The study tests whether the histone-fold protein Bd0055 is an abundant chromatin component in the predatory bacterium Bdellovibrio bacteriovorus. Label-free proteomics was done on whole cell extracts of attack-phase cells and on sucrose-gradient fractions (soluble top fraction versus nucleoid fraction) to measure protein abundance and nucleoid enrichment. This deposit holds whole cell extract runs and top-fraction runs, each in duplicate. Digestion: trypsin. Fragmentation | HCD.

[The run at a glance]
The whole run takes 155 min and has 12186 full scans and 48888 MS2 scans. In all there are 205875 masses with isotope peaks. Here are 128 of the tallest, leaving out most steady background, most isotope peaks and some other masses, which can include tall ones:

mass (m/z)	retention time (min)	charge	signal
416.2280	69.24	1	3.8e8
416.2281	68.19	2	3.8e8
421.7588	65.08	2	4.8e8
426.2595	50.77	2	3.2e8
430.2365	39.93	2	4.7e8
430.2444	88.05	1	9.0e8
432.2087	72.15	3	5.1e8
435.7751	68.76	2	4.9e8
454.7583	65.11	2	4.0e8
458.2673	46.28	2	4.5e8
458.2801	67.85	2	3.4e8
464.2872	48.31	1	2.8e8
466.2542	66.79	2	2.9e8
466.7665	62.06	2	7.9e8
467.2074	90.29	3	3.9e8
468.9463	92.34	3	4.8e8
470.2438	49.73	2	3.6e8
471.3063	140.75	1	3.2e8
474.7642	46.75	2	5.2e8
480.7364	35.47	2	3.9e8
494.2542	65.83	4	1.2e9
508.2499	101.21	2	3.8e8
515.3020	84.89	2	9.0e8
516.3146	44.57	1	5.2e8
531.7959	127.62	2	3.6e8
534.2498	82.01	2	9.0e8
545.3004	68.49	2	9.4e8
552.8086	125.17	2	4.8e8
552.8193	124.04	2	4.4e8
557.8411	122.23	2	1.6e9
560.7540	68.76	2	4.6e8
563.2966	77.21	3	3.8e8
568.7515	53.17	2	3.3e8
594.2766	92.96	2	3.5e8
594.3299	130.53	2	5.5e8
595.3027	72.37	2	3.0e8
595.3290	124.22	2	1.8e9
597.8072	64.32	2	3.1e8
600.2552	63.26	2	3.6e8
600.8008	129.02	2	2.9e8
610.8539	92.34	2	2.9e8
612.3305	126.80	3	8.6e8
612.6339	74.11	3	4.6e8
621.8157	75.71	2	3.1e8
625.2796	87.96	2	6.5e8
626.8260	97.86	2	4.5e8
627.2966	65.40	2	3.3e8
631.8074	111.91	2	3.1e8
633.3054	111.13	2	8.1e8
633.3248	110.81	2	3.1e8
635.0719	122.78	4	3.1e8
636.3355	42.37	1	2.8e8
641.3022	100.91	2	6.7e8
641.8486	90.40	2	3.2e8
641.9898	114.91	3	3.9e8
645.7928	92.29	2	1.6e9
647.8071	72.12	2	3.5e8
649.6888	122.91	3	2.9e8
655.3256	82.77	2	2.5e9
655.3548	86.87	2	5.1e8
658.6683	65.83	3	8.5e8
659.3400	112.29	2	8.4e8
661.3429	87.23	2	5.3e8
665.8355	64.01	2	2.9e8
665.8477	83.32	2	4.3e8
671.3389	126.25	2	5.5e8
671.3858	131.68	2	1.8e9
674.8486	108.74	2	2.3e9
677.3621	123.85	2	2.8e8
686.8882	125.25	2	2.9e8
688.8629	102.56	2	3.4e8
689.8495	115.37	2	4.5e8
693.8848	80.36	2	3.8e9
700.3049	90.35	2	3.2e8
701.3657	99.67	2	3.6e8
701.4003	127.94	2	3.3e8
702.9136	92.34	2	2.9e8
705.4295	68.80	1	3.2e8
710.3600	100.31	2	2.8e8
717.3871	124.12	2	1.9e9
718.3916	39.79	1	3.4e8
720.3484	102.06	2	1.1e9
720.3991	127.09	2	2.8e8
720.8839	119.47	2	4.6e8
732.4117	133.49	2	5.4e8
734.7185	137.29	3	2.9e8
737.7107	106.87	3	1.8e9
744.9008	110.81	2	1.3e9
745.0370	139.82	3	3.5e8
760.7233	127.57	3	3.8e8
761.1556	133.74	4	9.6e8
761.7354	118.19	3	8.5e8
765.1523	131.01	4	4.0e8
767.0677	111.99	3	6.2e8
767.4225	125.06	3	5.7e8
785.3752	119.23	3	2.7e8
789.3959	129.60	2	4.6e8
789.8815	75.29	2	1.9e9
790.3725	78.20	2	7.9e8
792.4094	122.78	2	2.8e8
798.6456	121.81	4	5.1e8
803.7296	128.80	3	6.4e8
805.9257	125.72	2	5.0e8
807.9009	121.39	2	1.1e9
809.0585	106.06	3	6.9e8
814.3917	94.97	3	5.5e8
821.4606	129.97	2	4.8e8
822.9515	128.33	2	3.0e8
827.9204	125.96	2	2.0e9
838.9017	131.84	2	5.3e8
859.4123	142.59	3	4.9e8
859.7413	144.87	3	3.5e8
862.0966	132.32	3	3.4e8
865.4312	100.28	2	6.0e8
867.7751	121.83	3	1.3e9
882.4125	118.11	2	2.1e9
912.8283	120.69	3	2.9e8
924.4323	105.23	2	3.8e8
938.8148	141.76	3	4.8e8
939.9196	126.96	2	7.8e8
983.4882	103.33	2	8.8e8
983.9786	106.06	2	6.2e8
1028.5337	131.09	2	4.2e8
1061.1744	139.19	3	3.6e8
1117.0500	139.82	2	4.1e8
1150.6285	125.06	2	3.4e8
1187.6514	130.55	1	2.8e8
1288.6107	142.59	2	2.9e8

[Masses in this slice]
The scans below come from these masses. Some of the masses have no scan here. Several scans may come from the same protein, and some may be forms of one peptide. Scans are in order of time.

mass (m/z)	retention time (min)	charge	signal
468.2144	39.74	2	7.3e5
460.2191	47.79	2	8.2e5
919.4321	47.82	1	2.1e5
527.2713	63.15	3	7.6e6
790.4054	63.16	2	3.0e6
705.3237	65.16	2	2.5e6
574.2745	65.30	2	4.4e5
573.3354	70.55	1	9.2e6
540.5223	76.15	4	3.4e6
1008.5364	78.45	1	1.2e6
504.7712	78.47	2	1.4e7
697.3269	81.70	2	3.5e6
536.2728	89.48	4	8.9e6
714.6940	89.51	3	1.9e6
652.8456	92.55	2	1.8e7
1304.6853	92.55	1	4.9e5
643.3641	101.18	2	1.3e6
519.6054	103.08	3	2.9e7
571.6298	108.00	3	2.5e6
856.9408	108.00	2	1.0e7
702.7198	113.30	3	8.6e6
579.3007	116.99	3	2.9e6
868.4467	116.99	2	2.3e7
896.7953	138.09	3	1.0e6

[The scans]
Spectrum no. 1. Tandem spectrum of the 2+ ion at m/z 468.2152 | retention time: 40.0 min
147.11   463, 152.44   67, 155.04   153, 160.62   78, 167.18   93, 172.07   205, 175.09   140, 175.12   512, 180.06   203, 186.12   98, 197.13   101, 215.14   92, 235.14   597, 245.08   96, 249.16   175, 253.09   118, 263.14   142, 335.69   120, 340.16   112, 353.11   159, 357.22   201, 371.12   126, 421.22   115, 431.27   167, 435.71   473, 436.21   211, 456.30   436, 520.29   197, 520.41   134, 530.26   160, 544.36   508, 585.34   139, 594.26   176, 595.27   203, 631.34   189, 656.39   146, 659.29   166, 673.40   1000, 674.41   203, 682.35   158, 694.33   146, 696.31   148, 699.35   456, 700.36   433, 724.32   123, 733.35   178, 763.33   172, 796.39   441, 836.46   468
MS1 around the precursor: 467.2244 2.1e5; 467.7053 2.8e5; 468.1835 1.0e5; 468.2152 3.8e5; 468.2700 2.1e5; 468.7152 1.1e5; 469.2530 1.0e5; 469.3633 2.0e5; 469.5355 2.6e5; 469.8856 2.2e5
Fragment ions: 175.12: y1, 421.22: y3, 520.29: y4, 172.07: b2, 357.22: y3-CH4SO, 456.30: y4-CH4SO, 585.34: y5-CH4SO, 700.36: y6-CH4SO, 155.04: b2-NH3
Assignment: GNDEVM[+15.9949]VR
Confidence: probable, 90%
From: Aconitate hydratase (acnA, Q6MIH9)

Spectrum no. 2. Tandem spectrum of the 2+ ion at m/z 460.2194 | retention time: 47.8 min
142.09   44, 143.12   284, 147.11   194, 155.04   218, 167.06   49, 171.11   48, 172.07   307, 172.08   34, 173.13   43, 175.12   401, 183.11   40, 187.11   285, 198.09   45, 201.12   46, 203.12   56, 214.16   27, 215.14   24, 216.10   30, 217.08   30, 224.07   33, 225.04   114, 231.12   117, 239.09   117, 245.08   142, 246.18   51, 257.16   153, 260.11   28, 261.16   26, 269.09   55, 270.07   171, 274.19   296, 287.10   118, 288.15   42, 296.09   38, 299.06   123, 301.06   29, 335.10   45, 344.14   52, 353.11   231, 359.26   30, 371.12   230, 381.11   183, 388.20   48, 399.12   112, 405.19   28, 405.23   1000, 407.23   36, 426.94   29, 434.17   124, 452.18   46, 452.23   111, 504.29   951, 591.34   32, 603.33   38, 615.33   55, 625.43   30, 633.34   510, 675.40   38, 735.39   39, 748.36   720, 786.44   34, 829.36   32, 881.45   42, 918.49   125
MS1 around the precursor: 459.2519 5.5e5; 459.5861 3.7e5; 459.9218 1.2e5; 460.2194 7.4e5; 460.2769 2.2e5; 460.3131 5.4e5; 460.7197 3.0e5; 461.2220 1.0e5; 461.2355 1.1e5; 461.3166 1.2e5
Compared with scan 1, the neutral mass is about 15.99 Da lighter. Shared peaks include scan 1's b2 and y1. Shifted by that mass: scan 1's y3 to 405.23, y4 to 504.29.
Fragment ions: 175.12: y1, 274.19: y2, 405.23: y3, 504.29: y4, 633.34: y5, 748.36: y6, 172.07: b2, 287.10: b3, 257.16: y2-NH3, 388.20: y3-NH3, 615.33: y5-H2O, 155.04: b2-NH3, 269.09: b3-H2O, 270.07: b3-NH3, 399.12: b4-NH3, 203.12: int. VM-CO, 217.08: int. DE-CO, 231.12: int. VM, 245.08: int. DE, 344.14: int. DEV
Assignment: GNDEVMVR
Confidence: secure, 99%
From: Aconitate hydratase (acnA, Q6MIH9)

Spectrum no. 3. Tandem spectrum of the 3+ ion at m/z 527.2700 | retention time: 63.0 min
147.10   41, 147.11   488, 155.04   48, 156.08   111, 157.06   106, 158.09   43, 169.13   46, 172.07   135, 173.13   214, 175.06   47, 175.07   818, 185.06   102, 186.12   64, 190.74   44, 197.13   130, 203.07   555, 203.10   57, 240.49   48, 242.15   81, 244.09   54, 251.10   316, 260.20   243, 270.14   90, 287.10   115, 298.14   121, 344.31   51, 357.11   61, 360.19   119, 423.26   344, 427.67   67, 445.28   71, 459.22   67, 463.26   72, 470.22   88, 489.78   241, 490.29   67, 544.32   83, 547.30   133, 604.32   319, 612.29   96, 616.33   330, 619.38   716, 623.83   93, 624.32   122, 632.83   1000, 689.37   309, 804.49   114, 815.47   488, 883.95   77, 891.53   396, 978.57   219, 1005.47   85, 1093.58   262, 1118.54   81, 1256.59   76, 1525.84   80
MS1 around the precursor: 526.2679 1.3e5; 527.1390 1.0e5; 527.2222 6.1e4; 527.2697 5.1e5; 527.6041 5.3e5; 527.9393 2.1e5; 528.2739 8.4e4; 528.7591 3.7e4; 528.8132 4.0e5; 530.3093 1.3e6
Fragment ions: 147.11: y1, 260.20: y2, 423.26: y3, 619.38: y5, 804.49: y7, 891.53: y8, 978.57: y9, 489.78: y9++, 1093.58: y10, 547.30: y10++, 604.32: y11++, 632.83: y12++, 689.37: y13++, 203.07: b2, 623.83: y12-H2O++, 624.32: y12-NH3++, 185.06: b2-H2O, 298.14: b3-H2O, 175.07: a2, 169.13: int. PV-CO, 172.07: int. GN, 186.12: int. GK, 197.13: int. PV, 287.10: int. GND, 360.19: int. PVY
Assignment: DSLGNDSSGKPVYLK
Confidence: secure, 99%
From: Aconitate hydratase (acnA, Q6MIH9)

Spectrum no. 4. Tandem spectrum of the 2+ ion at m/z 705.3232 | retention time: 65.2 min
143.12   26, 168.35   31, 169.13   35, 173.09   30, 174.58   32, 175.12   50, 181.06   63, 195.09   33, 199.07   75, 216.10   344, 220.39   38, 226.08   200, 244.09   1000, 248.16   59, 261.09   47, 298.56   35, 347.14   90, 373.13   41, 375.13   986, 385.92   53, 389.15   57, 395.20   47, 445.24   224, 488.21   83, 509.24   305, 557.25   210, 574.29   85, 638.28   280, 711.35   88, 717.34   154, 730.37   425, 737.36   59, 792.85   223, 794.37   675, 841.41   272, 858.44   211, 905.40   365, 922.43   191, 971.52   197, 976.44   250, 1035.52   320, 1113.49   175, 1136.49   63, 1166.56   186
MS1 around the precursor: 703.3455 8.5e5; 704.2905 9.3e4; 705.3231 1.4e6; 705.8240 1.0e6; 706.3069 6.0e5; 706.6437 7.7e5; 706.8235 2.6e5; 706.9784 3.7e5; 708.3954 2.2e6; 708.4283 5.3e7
Fragment ions: 248.16: y2, 395.20: y3, 509.24: y5, 638.28: y6, 737.36: y7, 794.37: y8, 922.43: y9, 1035.52: y10, 1166.56: y11, 244.09: b2, 375.13: b3, 488.21: b4, 445.24: y5-CH4SO, 574.29: y6-CH4SO, 730.37: y8-CH4SO, 905.40: y9-NH3, 971.52: y10-CH4SO, 226.08: b2-H2O, 216.10: a2, 347.14: a3, 261.09: int. EM
Assignment: NEMLQGVEGGM[+15.9949]TK
Confidence: secure, 99%
From: Aconitate hydratase (acnA, Q6MIH9)

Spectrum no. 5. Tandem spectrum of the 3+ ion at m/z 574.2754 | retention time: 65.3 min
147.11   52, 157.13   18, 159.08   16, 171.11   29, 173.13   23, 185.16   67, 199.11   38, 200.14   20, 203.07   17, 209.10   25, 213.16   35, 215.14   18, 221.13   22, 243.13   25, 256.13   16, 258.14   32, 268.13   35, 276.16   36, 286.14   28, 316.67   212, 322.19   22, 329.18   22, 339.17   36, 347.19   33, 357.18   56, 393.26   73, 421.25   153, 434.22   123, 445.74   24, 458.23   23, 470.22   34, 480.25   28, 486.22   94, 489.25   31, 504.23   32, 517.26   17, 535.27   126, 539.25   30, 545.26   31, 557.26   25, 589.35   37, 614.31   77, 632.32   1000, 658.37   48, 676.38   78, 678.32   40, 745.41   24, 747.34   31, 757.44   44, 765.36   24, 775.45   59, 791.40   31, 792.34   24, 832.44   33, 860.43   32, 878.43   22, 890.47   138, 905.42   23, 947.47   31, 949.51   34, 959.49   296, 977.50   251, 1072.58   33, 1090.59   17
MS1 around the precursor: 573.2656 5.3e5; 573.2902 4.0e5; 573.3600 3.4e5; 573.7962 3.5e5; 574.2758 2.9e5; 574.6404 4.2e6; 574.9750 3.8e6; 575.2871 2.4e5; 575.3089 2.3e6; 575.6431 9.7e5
Fragment ions: 147.11: y1, 357.18: y7++, 203.07: b2, 747.34: b7, 860.43: b8, 504.23: b9++, 200.14: y2-H2O, 539.25: b10-NH3++
Assignment: DSPAGRYLM[+15.9949]SHGVDAK isolated at M+1
Confidence: outside chance, 30%
From: Aconitate hydratase (acnA, Q6MIH9), if the peptide is right

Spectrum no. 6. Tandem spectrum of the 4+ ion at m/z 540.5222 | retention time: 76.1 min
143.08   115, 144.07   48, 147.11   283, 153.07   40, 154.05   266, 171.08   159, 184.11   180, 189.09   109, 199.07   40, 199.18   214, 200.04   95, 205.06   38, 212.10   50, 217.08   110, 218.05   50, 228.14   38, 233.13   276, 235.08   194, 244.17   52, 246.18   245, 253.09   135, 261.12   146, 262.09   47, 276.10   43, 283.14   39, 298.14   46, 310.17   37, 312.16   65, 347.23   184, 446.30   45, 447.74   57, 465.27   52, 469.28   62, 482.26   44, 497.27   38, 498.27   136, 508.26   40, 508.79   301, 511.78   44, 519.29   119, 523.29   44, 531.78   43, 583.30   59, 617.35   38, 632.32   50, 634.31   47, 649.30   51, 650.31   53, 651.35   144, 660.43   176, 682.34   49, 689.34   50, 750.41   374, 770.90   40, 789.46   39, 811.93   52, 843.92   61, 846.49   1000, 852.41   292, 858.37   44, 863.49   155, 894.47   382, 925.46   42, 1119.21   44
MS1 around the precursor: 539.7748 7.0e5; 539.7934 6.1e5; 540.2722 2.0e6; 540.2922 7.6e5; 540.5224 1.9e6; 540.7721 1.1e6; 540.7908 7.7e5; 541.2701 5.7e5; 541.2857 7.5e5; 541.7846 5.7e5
Fragment ions: 147.11: y1, 246.18: y2, 498.27: y4, 894.47: y8, 447.74: y8++, 511.78: y9++, 843.92: y15++, 925.46: y16++, 212.10: b2, 651.35: y6-NH3, 811.93: y15-CH4SO++, 184.11: a2, 276.10: int. GM[+15.9949]A, 298.14: int. PEA
Assignment: NPPYFEGM[+15.9949]ALKPEAVHDVK isolated at M+1
Confidence: probable, 90%
From: Aconitate hydratase (acnA, Q6MIH9)

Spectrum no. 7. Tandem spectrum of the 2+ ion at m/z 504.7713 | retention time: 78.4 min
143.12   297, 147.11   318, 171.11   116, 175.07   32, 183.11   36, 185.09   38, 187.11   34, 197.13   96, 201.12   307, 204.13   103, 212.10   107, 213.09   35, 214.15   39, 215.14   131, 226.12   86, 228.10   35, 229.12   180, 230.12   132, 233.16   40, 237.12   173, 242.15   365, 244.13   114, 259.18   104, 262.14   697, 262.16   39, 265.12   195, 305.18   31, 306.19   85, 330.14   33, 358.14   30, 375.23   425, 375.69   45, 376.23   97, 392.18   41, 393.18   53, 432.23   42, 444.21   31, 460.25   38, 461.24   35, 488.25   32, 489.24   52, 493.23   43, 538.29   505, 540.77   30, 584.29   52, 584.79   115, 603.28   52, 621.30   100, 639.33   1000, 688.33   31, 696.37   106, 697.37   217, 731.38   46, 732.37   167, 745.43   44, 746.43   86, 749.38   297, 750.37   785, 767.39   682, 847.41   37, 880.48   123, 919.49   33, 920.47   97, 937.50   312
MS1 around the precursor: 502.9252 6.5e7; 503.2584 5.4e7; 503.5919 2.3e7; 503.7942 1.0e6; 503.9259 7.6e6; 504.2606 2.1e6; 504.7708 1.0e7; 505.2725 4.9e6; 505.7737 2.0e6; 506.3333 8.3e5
Fragment ions: 147.11: y1, 262.14: y2, 538.29: y4, 639.33: y5, 767.39: y6, 880.48: y7, 937.50: y8, 242.15: b3, 244.13: y2-H2O, 749.38: y6-H2O, 750.37: y6-NH3, 432.23: y7-NH3++, 919.49: y8-H2O, 920.47: y8-NH3, 460.25: y8-H2O++, 214.15: a3, 143.12: int. GL-CO, 171.11: int. GL, 201.12: int. LD-CO, 229.12: int. LD, 237.12: int. TY-CO, 265.12: int. TY, 393.18: int. QTY, 493.23: int. TYLD
Assignment: AGLQTYLDK
Confidence: secure, 99%
From: Aconitate hydratase (acnA, Q6MIH9)

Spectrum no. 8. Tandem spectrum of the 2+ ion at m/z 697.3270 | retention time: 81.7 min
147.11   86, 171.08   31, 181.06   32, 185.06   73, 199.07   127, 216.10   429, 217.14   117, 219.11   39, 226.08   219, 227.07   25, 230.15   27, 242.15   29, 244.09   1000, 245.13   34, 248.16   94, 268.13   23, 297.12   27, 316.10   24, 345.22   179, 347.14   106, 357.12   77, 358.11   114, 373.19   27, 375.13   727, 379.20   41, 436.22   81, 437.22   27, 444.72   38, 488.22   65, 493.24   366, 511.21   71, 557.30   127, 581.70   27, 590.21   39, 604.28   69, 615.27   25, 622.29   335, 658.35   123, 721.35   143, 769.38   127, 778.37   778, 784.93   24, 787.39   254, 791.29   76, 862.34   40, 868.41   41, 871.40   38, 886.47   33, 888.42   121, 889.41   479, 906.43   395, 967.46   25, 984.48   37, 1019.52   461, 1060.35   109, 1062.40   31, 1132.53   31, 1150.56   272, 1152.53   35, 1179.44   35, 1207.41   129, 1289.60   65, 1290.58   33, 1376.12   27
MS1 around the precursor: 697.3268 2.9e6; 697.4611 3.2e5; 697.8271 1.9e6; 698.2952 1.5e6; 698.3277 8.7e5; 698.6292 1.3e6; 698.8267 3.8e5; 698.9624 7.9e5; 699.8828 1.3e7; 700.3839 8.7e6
Compared with scan 4, the neutral mass is about 15.99 Da lighter. Shared peaks include scan 4's b2, b3, b4 and y2. Shifted by that mass: scan 4's y3 to 379.20, y5 to 493.24, y6 to 622.29, y7 to 721.35, y8 to 778.37.
Fragment ions: 147.11: y1, 248.16: y2, 379.20: y3, 436.22: y4, 493.24: y5, 622.29: y6, 721.35: y7, 778.37: y8, 906.43: y9, 1019.52: y10, 1150.56: y11, 244.09: b2, 375.13: b3, 488.22: b4, 230.15: y2-H2O, 604.28: y6-H2O, 888.42: y9-H2O, 889.41: y9-NH3, 444.72: y9-H2O++, 226.08: b2-H2O, 227.07: b2-NH3, 357.12: b3-H2O, 358.11: b3-NH3, 216.10: a2, 347.14: a3, 217.14: int. ML-CO, 242.15: int. LQ, 245.13: int. ML, 373.19: int. MLQ
Assignment: NEMLQGVEGGMTK
Confidence: secure, 99%
From: Aconitate hydratase (acnA, Q6MIH9)

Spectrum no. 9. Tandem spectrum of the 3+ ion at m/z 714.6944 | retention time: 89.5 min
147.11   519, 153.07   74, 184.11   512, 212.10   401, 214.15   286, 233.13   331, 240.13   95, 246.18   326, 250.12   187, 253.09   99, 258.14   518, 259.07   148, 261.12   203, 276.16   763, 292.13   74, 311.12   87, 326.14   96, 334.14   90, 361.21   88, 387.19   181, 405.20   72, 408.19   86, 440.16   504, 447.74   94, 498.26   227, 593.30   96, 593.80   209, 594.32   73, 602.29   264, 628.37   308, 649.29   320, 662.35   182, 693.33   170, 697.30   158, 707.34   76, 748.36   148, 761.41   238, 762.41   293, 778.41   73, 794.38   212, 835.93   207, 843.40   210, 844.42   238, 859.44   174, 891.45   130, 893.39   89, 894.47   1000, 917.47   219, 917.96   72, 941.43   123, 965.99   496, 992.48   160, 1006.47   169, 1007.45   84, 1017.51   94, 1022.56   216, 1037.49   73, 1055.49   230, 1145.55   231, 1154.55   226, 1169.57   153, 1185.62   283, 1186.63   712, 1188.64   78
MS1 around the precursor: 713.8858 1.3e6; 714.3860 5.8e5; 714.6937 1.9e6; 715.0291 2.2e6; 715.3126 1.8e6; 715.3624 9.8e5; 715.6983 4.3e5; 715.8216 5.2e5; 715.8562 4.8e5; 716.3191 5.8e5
Fragment ions: 147.11: y1, 246.18: y2, 361.21: y3, 498.26: y4, 894.47: y8, 447.74: y8++, 1022.56: y9, 835.93: y15++, 917.47: y16++, 965.99: y17++, 212.10: b2, 292.13: b3-NH3, 184.11: a2, 334.14: int. FEG, 408.19: int. PYF
Assignment: NPPYFEGMALKPEAVHDVK
Confidence: secure, 99%
From: Aconitate hydratase (acnA, Q6MIH9)

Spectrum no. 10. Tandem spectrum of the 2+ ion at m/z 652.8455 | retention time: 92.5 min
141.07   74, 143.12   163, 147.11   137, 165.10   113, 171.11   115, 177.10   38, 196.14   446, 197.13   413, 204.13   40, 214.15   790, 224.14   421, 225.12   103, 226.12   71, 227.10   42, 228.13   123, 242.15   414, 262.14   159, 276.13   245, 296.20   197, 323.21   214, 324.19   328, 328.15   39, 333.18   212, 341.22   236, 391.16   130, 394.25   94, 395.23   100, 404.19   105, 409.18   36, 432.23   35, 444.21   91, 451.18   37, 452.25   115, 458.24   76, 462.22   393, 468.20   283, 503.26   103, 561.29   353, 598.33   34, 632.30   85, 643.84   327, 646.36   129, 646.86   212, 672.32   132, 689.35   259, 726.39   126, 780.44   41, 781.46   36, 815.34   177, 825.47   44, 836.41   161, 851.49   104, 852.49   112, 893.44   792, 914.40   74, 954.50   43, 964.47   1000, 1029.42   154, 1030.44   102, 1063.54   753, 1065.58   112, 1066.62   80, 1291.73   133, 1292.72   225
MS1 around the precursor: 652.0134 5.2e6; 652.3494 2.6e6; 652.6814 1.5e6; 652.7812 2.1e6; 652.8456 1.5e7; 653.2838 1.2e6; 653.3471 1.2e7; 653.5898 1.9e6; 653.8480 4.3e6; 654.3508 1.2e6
Fragment ions: 147.11: y1, 262.14: y2, 462.22: y4, 561.29: y5, 689.35: y6, 836.41: y7, 893.44: y8, 964.47: y9, 1063.54: y10, 242.15: b2, 341.22: b3, 444.21: y4-H2O, 672.32: y6-NH3, 224.14: b2-H2O, 225.12: b2-NH3, 323.21: b3-H2O, 324.19: b3-NH3, 394.25: b4-H2O, 395.23: b4-NH3, 452.25: b5-NH3, 598.33: b6-H2O, 726.39: b7-H2O, 825.47: b8-H2O, 954.50: b9-H2O, 214.15: a2, 643.84: prec-H2O++, 143.12: int. VA-CO, 171.11: int. VA, 228.13: int. QV, 276.13: int. FQ, 404.19: int. AGFQ, 432.23: int. GFQV
Assignment: QLVAGFQVEADK
Confidence: secure, 99%
From: Aconitate hydratase (acnA, Q6MIH9)

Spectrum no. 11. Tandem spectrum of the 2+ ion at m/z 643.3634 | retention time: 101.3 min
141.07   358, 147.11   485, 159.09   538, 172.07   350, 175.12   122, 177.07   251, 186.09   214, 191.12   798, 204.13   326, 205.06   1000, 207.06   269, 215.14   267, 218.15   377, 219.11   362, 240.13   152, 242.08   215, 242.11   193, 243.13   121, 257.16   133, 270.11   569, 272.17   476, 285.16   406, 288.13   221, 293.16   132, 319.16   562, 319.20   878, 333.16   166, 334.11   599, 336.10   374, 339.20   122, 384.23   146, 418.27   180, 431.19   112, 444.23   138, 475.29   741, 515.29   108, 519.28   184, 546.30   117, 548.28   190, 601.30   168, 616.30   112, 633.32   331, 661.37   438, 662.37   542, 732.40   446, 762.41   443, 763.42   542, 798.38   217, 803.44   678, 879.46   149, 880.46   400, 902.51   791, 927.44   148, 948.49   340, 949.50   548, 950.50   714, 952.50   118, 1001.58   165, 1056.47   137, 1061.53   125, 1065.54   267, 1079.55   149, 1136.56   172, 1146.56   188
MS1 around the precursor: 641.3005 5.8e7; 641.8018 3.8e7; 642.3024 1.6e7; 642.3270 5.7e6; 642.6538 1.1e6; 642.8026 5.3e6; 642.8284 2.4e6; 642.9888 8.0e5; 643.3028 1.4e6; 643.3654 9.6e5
Fragment ions: 175.12: y1, 546.30: y5, 732.40: y7, 803.44: y8, 902.51: y9, 1001.58: y10, 172.07: b2, 285.16: b3, 384.23: b4, 257.16: a3
Assignment: GNLVVASVLSGNR
Confidence: secure, 99%
From: Aconitate hydratase (acnA, Q6MIH9)

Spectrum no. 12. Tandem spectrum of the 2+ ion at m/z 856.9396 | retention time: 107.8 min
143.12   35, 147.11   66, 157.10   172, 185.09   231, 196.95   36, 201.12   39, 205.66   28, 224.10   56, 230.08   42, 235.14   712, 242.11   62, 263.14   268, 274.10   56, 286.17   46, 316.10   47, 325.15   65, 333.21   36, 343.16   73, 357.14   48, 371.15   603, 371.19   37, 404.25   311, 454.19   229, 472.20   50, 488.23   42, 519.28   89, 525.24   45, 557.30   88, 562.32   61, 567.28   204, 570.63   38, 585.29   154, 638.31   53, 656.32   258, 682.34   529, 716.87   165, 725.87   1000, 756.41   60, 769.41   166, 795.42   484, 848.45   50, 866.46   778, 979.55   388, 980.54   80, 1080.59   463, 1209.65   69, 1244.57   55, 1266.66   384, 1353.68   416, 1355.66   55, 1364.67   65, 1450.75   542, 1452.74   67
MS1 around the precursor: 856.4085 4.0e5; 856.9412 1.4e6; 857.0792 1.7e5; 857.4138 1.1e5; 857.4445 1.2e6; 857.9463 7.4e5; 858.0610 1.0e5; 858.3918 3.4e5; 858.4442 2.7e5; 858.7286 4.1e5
Fragment ions: 147.11: y1, 333.21: y3, 404.25: y4, 519.28: y5, 682.34: y6, 795.42: y7, 866.46: y8, 979.55: y9, 1080.59: y10, 1209.65: y11, 1266.66: y12, 1353.68: y13, 1450.75: y14, 725.87: y14++, 263.14: b2, 848.45: y8-H2O, 716.87: y14-H2O++, 235.14: a2, 157.10: int. PS-CO, 185.09: int. PS, 224.10: int. PSG-H2O, 242.11: int. PSG, 274.10: int. SGE, 286.17: int. TLA, 371.15: int. PSGE, 472.20: int. PSGET, 585.29: int. PSGETL
Assignment: YVPSGETLAIYDASVK
Confidence: secure, 99%
From: Aconitate hydratase (acnA, Q6MIH9)

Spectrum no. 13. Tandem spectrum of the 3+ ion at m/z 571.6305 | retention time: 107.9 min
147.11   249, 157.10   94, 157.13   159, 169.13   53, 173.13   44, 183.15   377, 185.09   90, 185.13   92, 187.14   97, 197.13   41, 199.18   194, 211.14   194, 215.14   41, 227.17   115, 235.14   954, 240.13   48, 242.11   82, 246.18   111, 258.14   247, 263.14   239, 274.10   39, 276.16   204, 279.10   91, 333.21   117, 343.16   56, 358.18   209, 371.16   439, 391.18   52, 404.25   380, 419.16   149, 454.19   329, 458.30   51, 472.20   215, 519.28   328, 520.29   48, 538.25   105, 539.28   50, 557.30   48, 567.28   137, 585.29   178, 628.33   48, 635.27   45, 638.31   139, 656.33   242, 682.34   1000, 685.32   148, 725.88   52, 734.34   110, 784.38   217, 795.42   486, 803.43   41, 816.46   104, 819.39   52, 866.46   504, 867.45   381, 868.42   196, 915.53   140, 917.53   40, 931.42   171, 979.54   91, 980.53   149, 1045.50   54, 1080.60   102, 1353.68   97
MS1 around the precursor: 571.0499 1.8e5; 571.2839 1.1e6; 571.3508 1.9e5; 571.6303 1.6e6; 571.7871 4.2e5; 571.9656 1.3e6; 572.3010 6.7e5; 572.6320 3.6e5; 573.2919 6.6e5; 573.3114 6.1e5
The same neutral mass as scan 12, at another charge and at about the same time. Shared peaks include that scan's y5, y6, y7, y8, y9, y10, y13 and y14++.
Fragment ions: 147.11: y1, 246.18: y2, 333.21: y3, 404.25: y4, 519.28: y5, 682.34: y6, 795.42: y7, 866.46: y8, 979.54: y9, 1080.60: y10, 1353.68: y13, 725.88: y14++, 263.14: b2, 734.34: b7, 235.14: a2, 157.10: int. PS-CO, 157.13: int. LA-CO, 169.13: int. VP-CO, 185.09: int. PS, 185.13: int. LA, 187.14: int. TL-CO, 197.13: int. VP, 215.14: int. TL, 240.13: int. ASV-H2O, 242.11: int. PSG, 258.14: int. ASV, 274.10: int. SGE, 279.10: int. YD, 371.16: int. PSGE, 585.29: int. PSGETL
Assignment: YVPSGETLAIYDASVK
Confidence: secure, 99%
From: Aconitate hydratase (acnA, Q6MIH9)

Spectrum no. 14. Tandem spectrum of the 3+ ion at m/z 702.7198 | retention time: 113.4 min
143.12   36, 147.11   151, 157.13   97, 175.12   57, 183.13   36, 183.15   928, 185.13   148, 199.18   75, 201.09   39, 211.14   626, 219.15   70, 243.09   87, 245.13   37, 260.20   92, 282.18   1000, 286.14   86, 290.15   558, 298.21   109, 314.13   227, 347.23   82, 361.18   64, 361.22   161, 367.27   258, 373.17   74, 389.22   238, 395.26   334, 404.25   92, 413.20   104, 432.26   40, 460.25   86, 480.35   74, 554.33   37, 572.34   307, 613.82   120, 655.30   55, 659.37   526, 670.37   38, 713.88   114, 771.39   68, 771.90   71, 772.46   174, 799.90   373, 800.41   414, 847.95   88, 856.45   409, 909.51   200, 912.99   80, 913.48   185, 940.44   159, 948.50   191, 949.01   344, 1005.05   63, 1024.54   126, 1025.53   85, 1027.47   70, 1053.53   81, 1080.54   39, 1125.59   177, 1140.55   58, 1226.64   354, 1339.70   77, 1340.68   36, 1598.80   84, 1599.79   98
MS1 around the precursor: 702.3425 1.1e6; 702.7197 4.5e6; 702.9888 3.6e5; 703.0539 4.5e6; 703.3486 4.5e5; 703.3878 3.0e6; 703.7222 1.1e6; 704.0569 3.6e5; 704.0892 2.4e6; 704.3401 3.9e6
Fragment ions: 147.11: y1, 260.20: y2, 347.23: y3, 404.25: y4, 572.34: y6, 659.37: y7, 772.46: y8, 909.51: y9, 1024.54: y10, 1125.59: y11, 1226.64: y12, 613.82: y12++, 670.37: y13++, 713.88: y14++, 771.39: y15++, 1598.80: y16, 799.90: y16++, 856.45: y17++, 912.99: y18++, 948.50: y19++, 1005.05: y20++, 211.14: b2, 282.18: b3, 395.26: b4, 554.33: y6-H2O, 183.15: a2, 367.27: a4, 157.13: int. LA-CO, 185.13: int. LA, 286.14: int. LGD, 298.21: int. LAI, 373.17: int. LGDS, 771.90: y15++ iso1, 800.41: y16++ iso1, 949.01: y19++ iso1, 1599.79: y16 iso1
Assignment: PLAILGDSITTDHISPAGSIK
Confidence: secure, 99%
From: Aconitate hydratase (acnA, Q6MIH9)

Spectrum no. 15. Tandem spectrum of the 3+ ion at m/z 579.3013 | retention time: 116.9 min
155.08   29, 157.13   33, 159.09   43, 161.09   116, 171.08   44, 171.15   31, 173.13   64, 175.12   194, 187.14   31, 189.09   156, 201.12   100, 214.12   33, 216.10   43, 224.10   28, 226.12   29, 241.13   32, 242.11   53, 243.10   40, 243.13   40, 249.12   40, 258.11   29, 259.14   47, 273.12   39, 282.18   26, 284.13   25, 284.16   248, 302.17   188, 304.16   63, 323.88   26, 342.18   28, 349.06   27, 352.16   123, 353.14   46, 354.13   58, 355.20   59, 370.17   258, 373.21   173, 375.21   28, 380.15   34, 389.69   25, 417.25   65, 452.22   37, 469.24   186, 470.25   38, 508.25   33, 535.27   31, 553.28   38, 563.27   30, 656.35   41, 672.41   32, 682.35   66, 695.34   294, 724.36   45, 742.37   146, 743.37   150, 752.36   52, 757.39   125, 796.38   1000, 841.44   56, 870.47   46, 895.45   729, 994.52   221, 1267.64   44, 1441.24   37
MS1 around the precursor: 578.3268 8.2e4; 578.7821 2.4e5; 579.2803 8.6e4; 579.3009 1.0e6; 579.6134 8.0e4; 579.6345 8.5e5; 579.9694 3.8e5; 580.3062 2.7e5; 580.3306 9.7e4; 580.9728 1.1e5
Fragment ions: 175.12: y1, 304.16: y2, 417.25: y3, 695.34: y5, 796.38: y6, 895.45: y7, 994.52: y8, 682.35: y12++, 189.09: b2, 302.17: b3, 373.21: b4, 742.37: b8, 841.44: b9, 389.69: y6-H2O++, 553.28: y9-NH3++, 171.08: b2-H2O, 284.16: b3-H2O, 355.20: b4-H2O, 724.36: b8-H2O, 161.09: a2, 155.08: int. PG, 173.13: int. SL-CO, 201.12: int. SL, 216.10: int. SQ, 224.10: int. PGS-H2O, 226.12: int. APG, 242.11: int. PGS, 243.13: int. LE, 273.12: int. GSQ, 282.18: int. LAP, 370.17: int. PGSQ, 469.24: int. PGSQV
Assignment: TSLAPGSQVVTDYLER
Confidence: secure, 99%
From: Aconitate hydratase (acnA, Q6MIH9)

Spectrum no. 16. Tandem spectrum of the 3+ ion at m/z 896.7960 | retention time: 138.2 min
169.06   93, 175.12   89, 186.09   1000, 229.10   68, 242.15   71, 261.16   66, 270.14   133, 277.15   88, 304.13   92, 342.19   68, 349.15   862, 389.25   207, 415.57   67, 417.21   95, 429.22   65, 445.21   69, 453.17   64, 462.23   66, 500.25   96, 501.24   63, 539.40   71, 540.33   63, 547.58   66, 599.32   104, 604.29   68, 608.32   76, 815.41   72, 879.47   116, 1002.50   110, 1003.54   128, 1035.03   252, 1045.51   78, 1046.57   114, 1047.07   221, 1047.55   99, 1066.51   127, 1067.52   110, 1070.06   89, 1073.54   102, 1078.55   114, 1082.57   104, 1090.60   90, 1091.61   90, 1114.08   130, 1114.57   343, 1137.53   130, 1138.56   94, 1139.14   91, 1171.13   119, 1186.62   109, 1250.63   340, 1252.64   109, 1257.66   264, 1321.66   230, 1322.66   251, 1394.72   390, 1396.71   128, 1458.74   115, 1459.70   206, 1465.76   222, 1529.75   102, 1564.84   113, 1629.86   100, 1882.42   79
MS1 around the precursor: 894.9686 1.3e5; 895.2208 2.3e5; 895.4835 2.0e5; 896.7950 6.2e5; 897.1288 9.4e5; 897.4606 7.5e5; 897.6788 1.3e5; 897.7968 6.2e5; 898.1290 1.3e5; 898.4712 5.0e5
Fragment ions: 175.12: y1, 389.25: y3, 1066.51: y9, 1137.53: y10, 1250.63: y11, 1321.66: y12, 1458.74: y13, 1529.75: y14, 1035.03: y19++, 1078.55: y20++, 1114.08: y21++, 186.09: b2, 349.15: b3, 462.23: b4, 1002.50: y9-CH4SO, 1073.54: y10-CH4SO, 1257.66: y12-CH4SO, 1394.72: y13-CH4SO, 1465.76: y14-CH4SO, 1564.84: y15-CH4SO, 169.06: b2-NH3, 445.21: b4-NH3, 229.10: int. PM, 242.15: int. LAG, 277.15: int. YL, 342.19: int. PML, 429.22: int. SPML, 1322.66: y12 iso1
Assignment: ANYLASPMLVVAHALAGNM[+15.9949]MIDITR
Confidence: uncertain, 50%
Other candidates: ANYLASPMLVVAHALAGNMM[+15.9949]IDITR (uncertain, 50%)
From: Aconitate hydratase (acnA, Q6MIH9)

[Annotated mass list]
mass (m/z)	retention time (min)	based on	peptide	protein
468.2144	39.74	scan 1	GNDEVM[+15.9949]VR	acnA
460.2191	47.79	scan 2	GNDEVMVR	acnA
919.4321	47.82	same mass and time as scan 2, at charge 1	GNDEVMVR	acnA
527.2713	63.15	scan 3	DSLGNDSSGKPVYLK	acnA
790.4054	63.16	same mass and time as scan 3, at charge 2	DSLGNDSSGKPVYLK	acnA
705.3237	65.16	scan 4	NEMLQGVEGGM[+15.9949]TK	acnA
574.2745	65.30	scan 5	DSPAGRYLM[+15.9949]SHGVDAK isolated at M+1 (only a guess)	acnA, if the peptide is right
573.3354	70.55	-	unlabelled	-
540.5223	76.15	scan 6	NPPYFEGM[+15.9949]ALKPEAVHDVK isolated at M+1	acnA
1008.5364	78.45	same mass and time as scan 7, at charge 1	AGLQTYLDK	acnA
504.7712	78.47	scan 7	AGLQTYLDK	acnA
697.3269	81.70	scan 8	NEMLQGVEGGMTK	acnA
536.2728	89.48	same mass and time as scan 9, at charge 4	NPPYFEGMALKPEAVHDVK	acnA
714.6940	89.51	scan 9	NPPYFEGMALKPEAVHDVK	acnA
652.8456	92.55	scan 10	QLVAGFQVEADK	acnA
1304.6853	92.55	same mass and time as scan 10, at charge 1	QLVAGFQVEADK	acnA
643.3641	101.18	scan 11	GNLVVASVLSGNR	acnA
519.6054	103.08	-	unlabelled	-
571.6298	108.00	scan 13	YVPSGETLAIYDASVK	acnA
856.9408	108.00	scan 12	YVPSGETLAIYDASVK	acnA
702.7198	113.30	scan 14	PLAILGDSITTDHISPAGSIK	acnA
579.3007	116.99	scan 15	TSLAPGSQVVTDYLER	acnA
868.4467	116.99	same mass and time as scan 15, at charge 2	TSLAPGSQVVTDYLER	acnA
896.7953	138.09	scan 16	ANYLASPMLVVAHALAGNM[+15.9949]MIDITR (site uncertain)	acnA

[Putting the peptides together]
- Scans 1, 2, 3, 4, 6, 7, 8, 9, 10, 11, 12, 13, 14, 15 and 16: 11 peptides of Aconitate hydratase (acnA, Q6MIH9). These scans cover residues 397-408, 470-494, 525-537, 549-588, 645-663, 667-687, 714-721 and 731-759 of its 894 residues. Scan 5 may belong here too.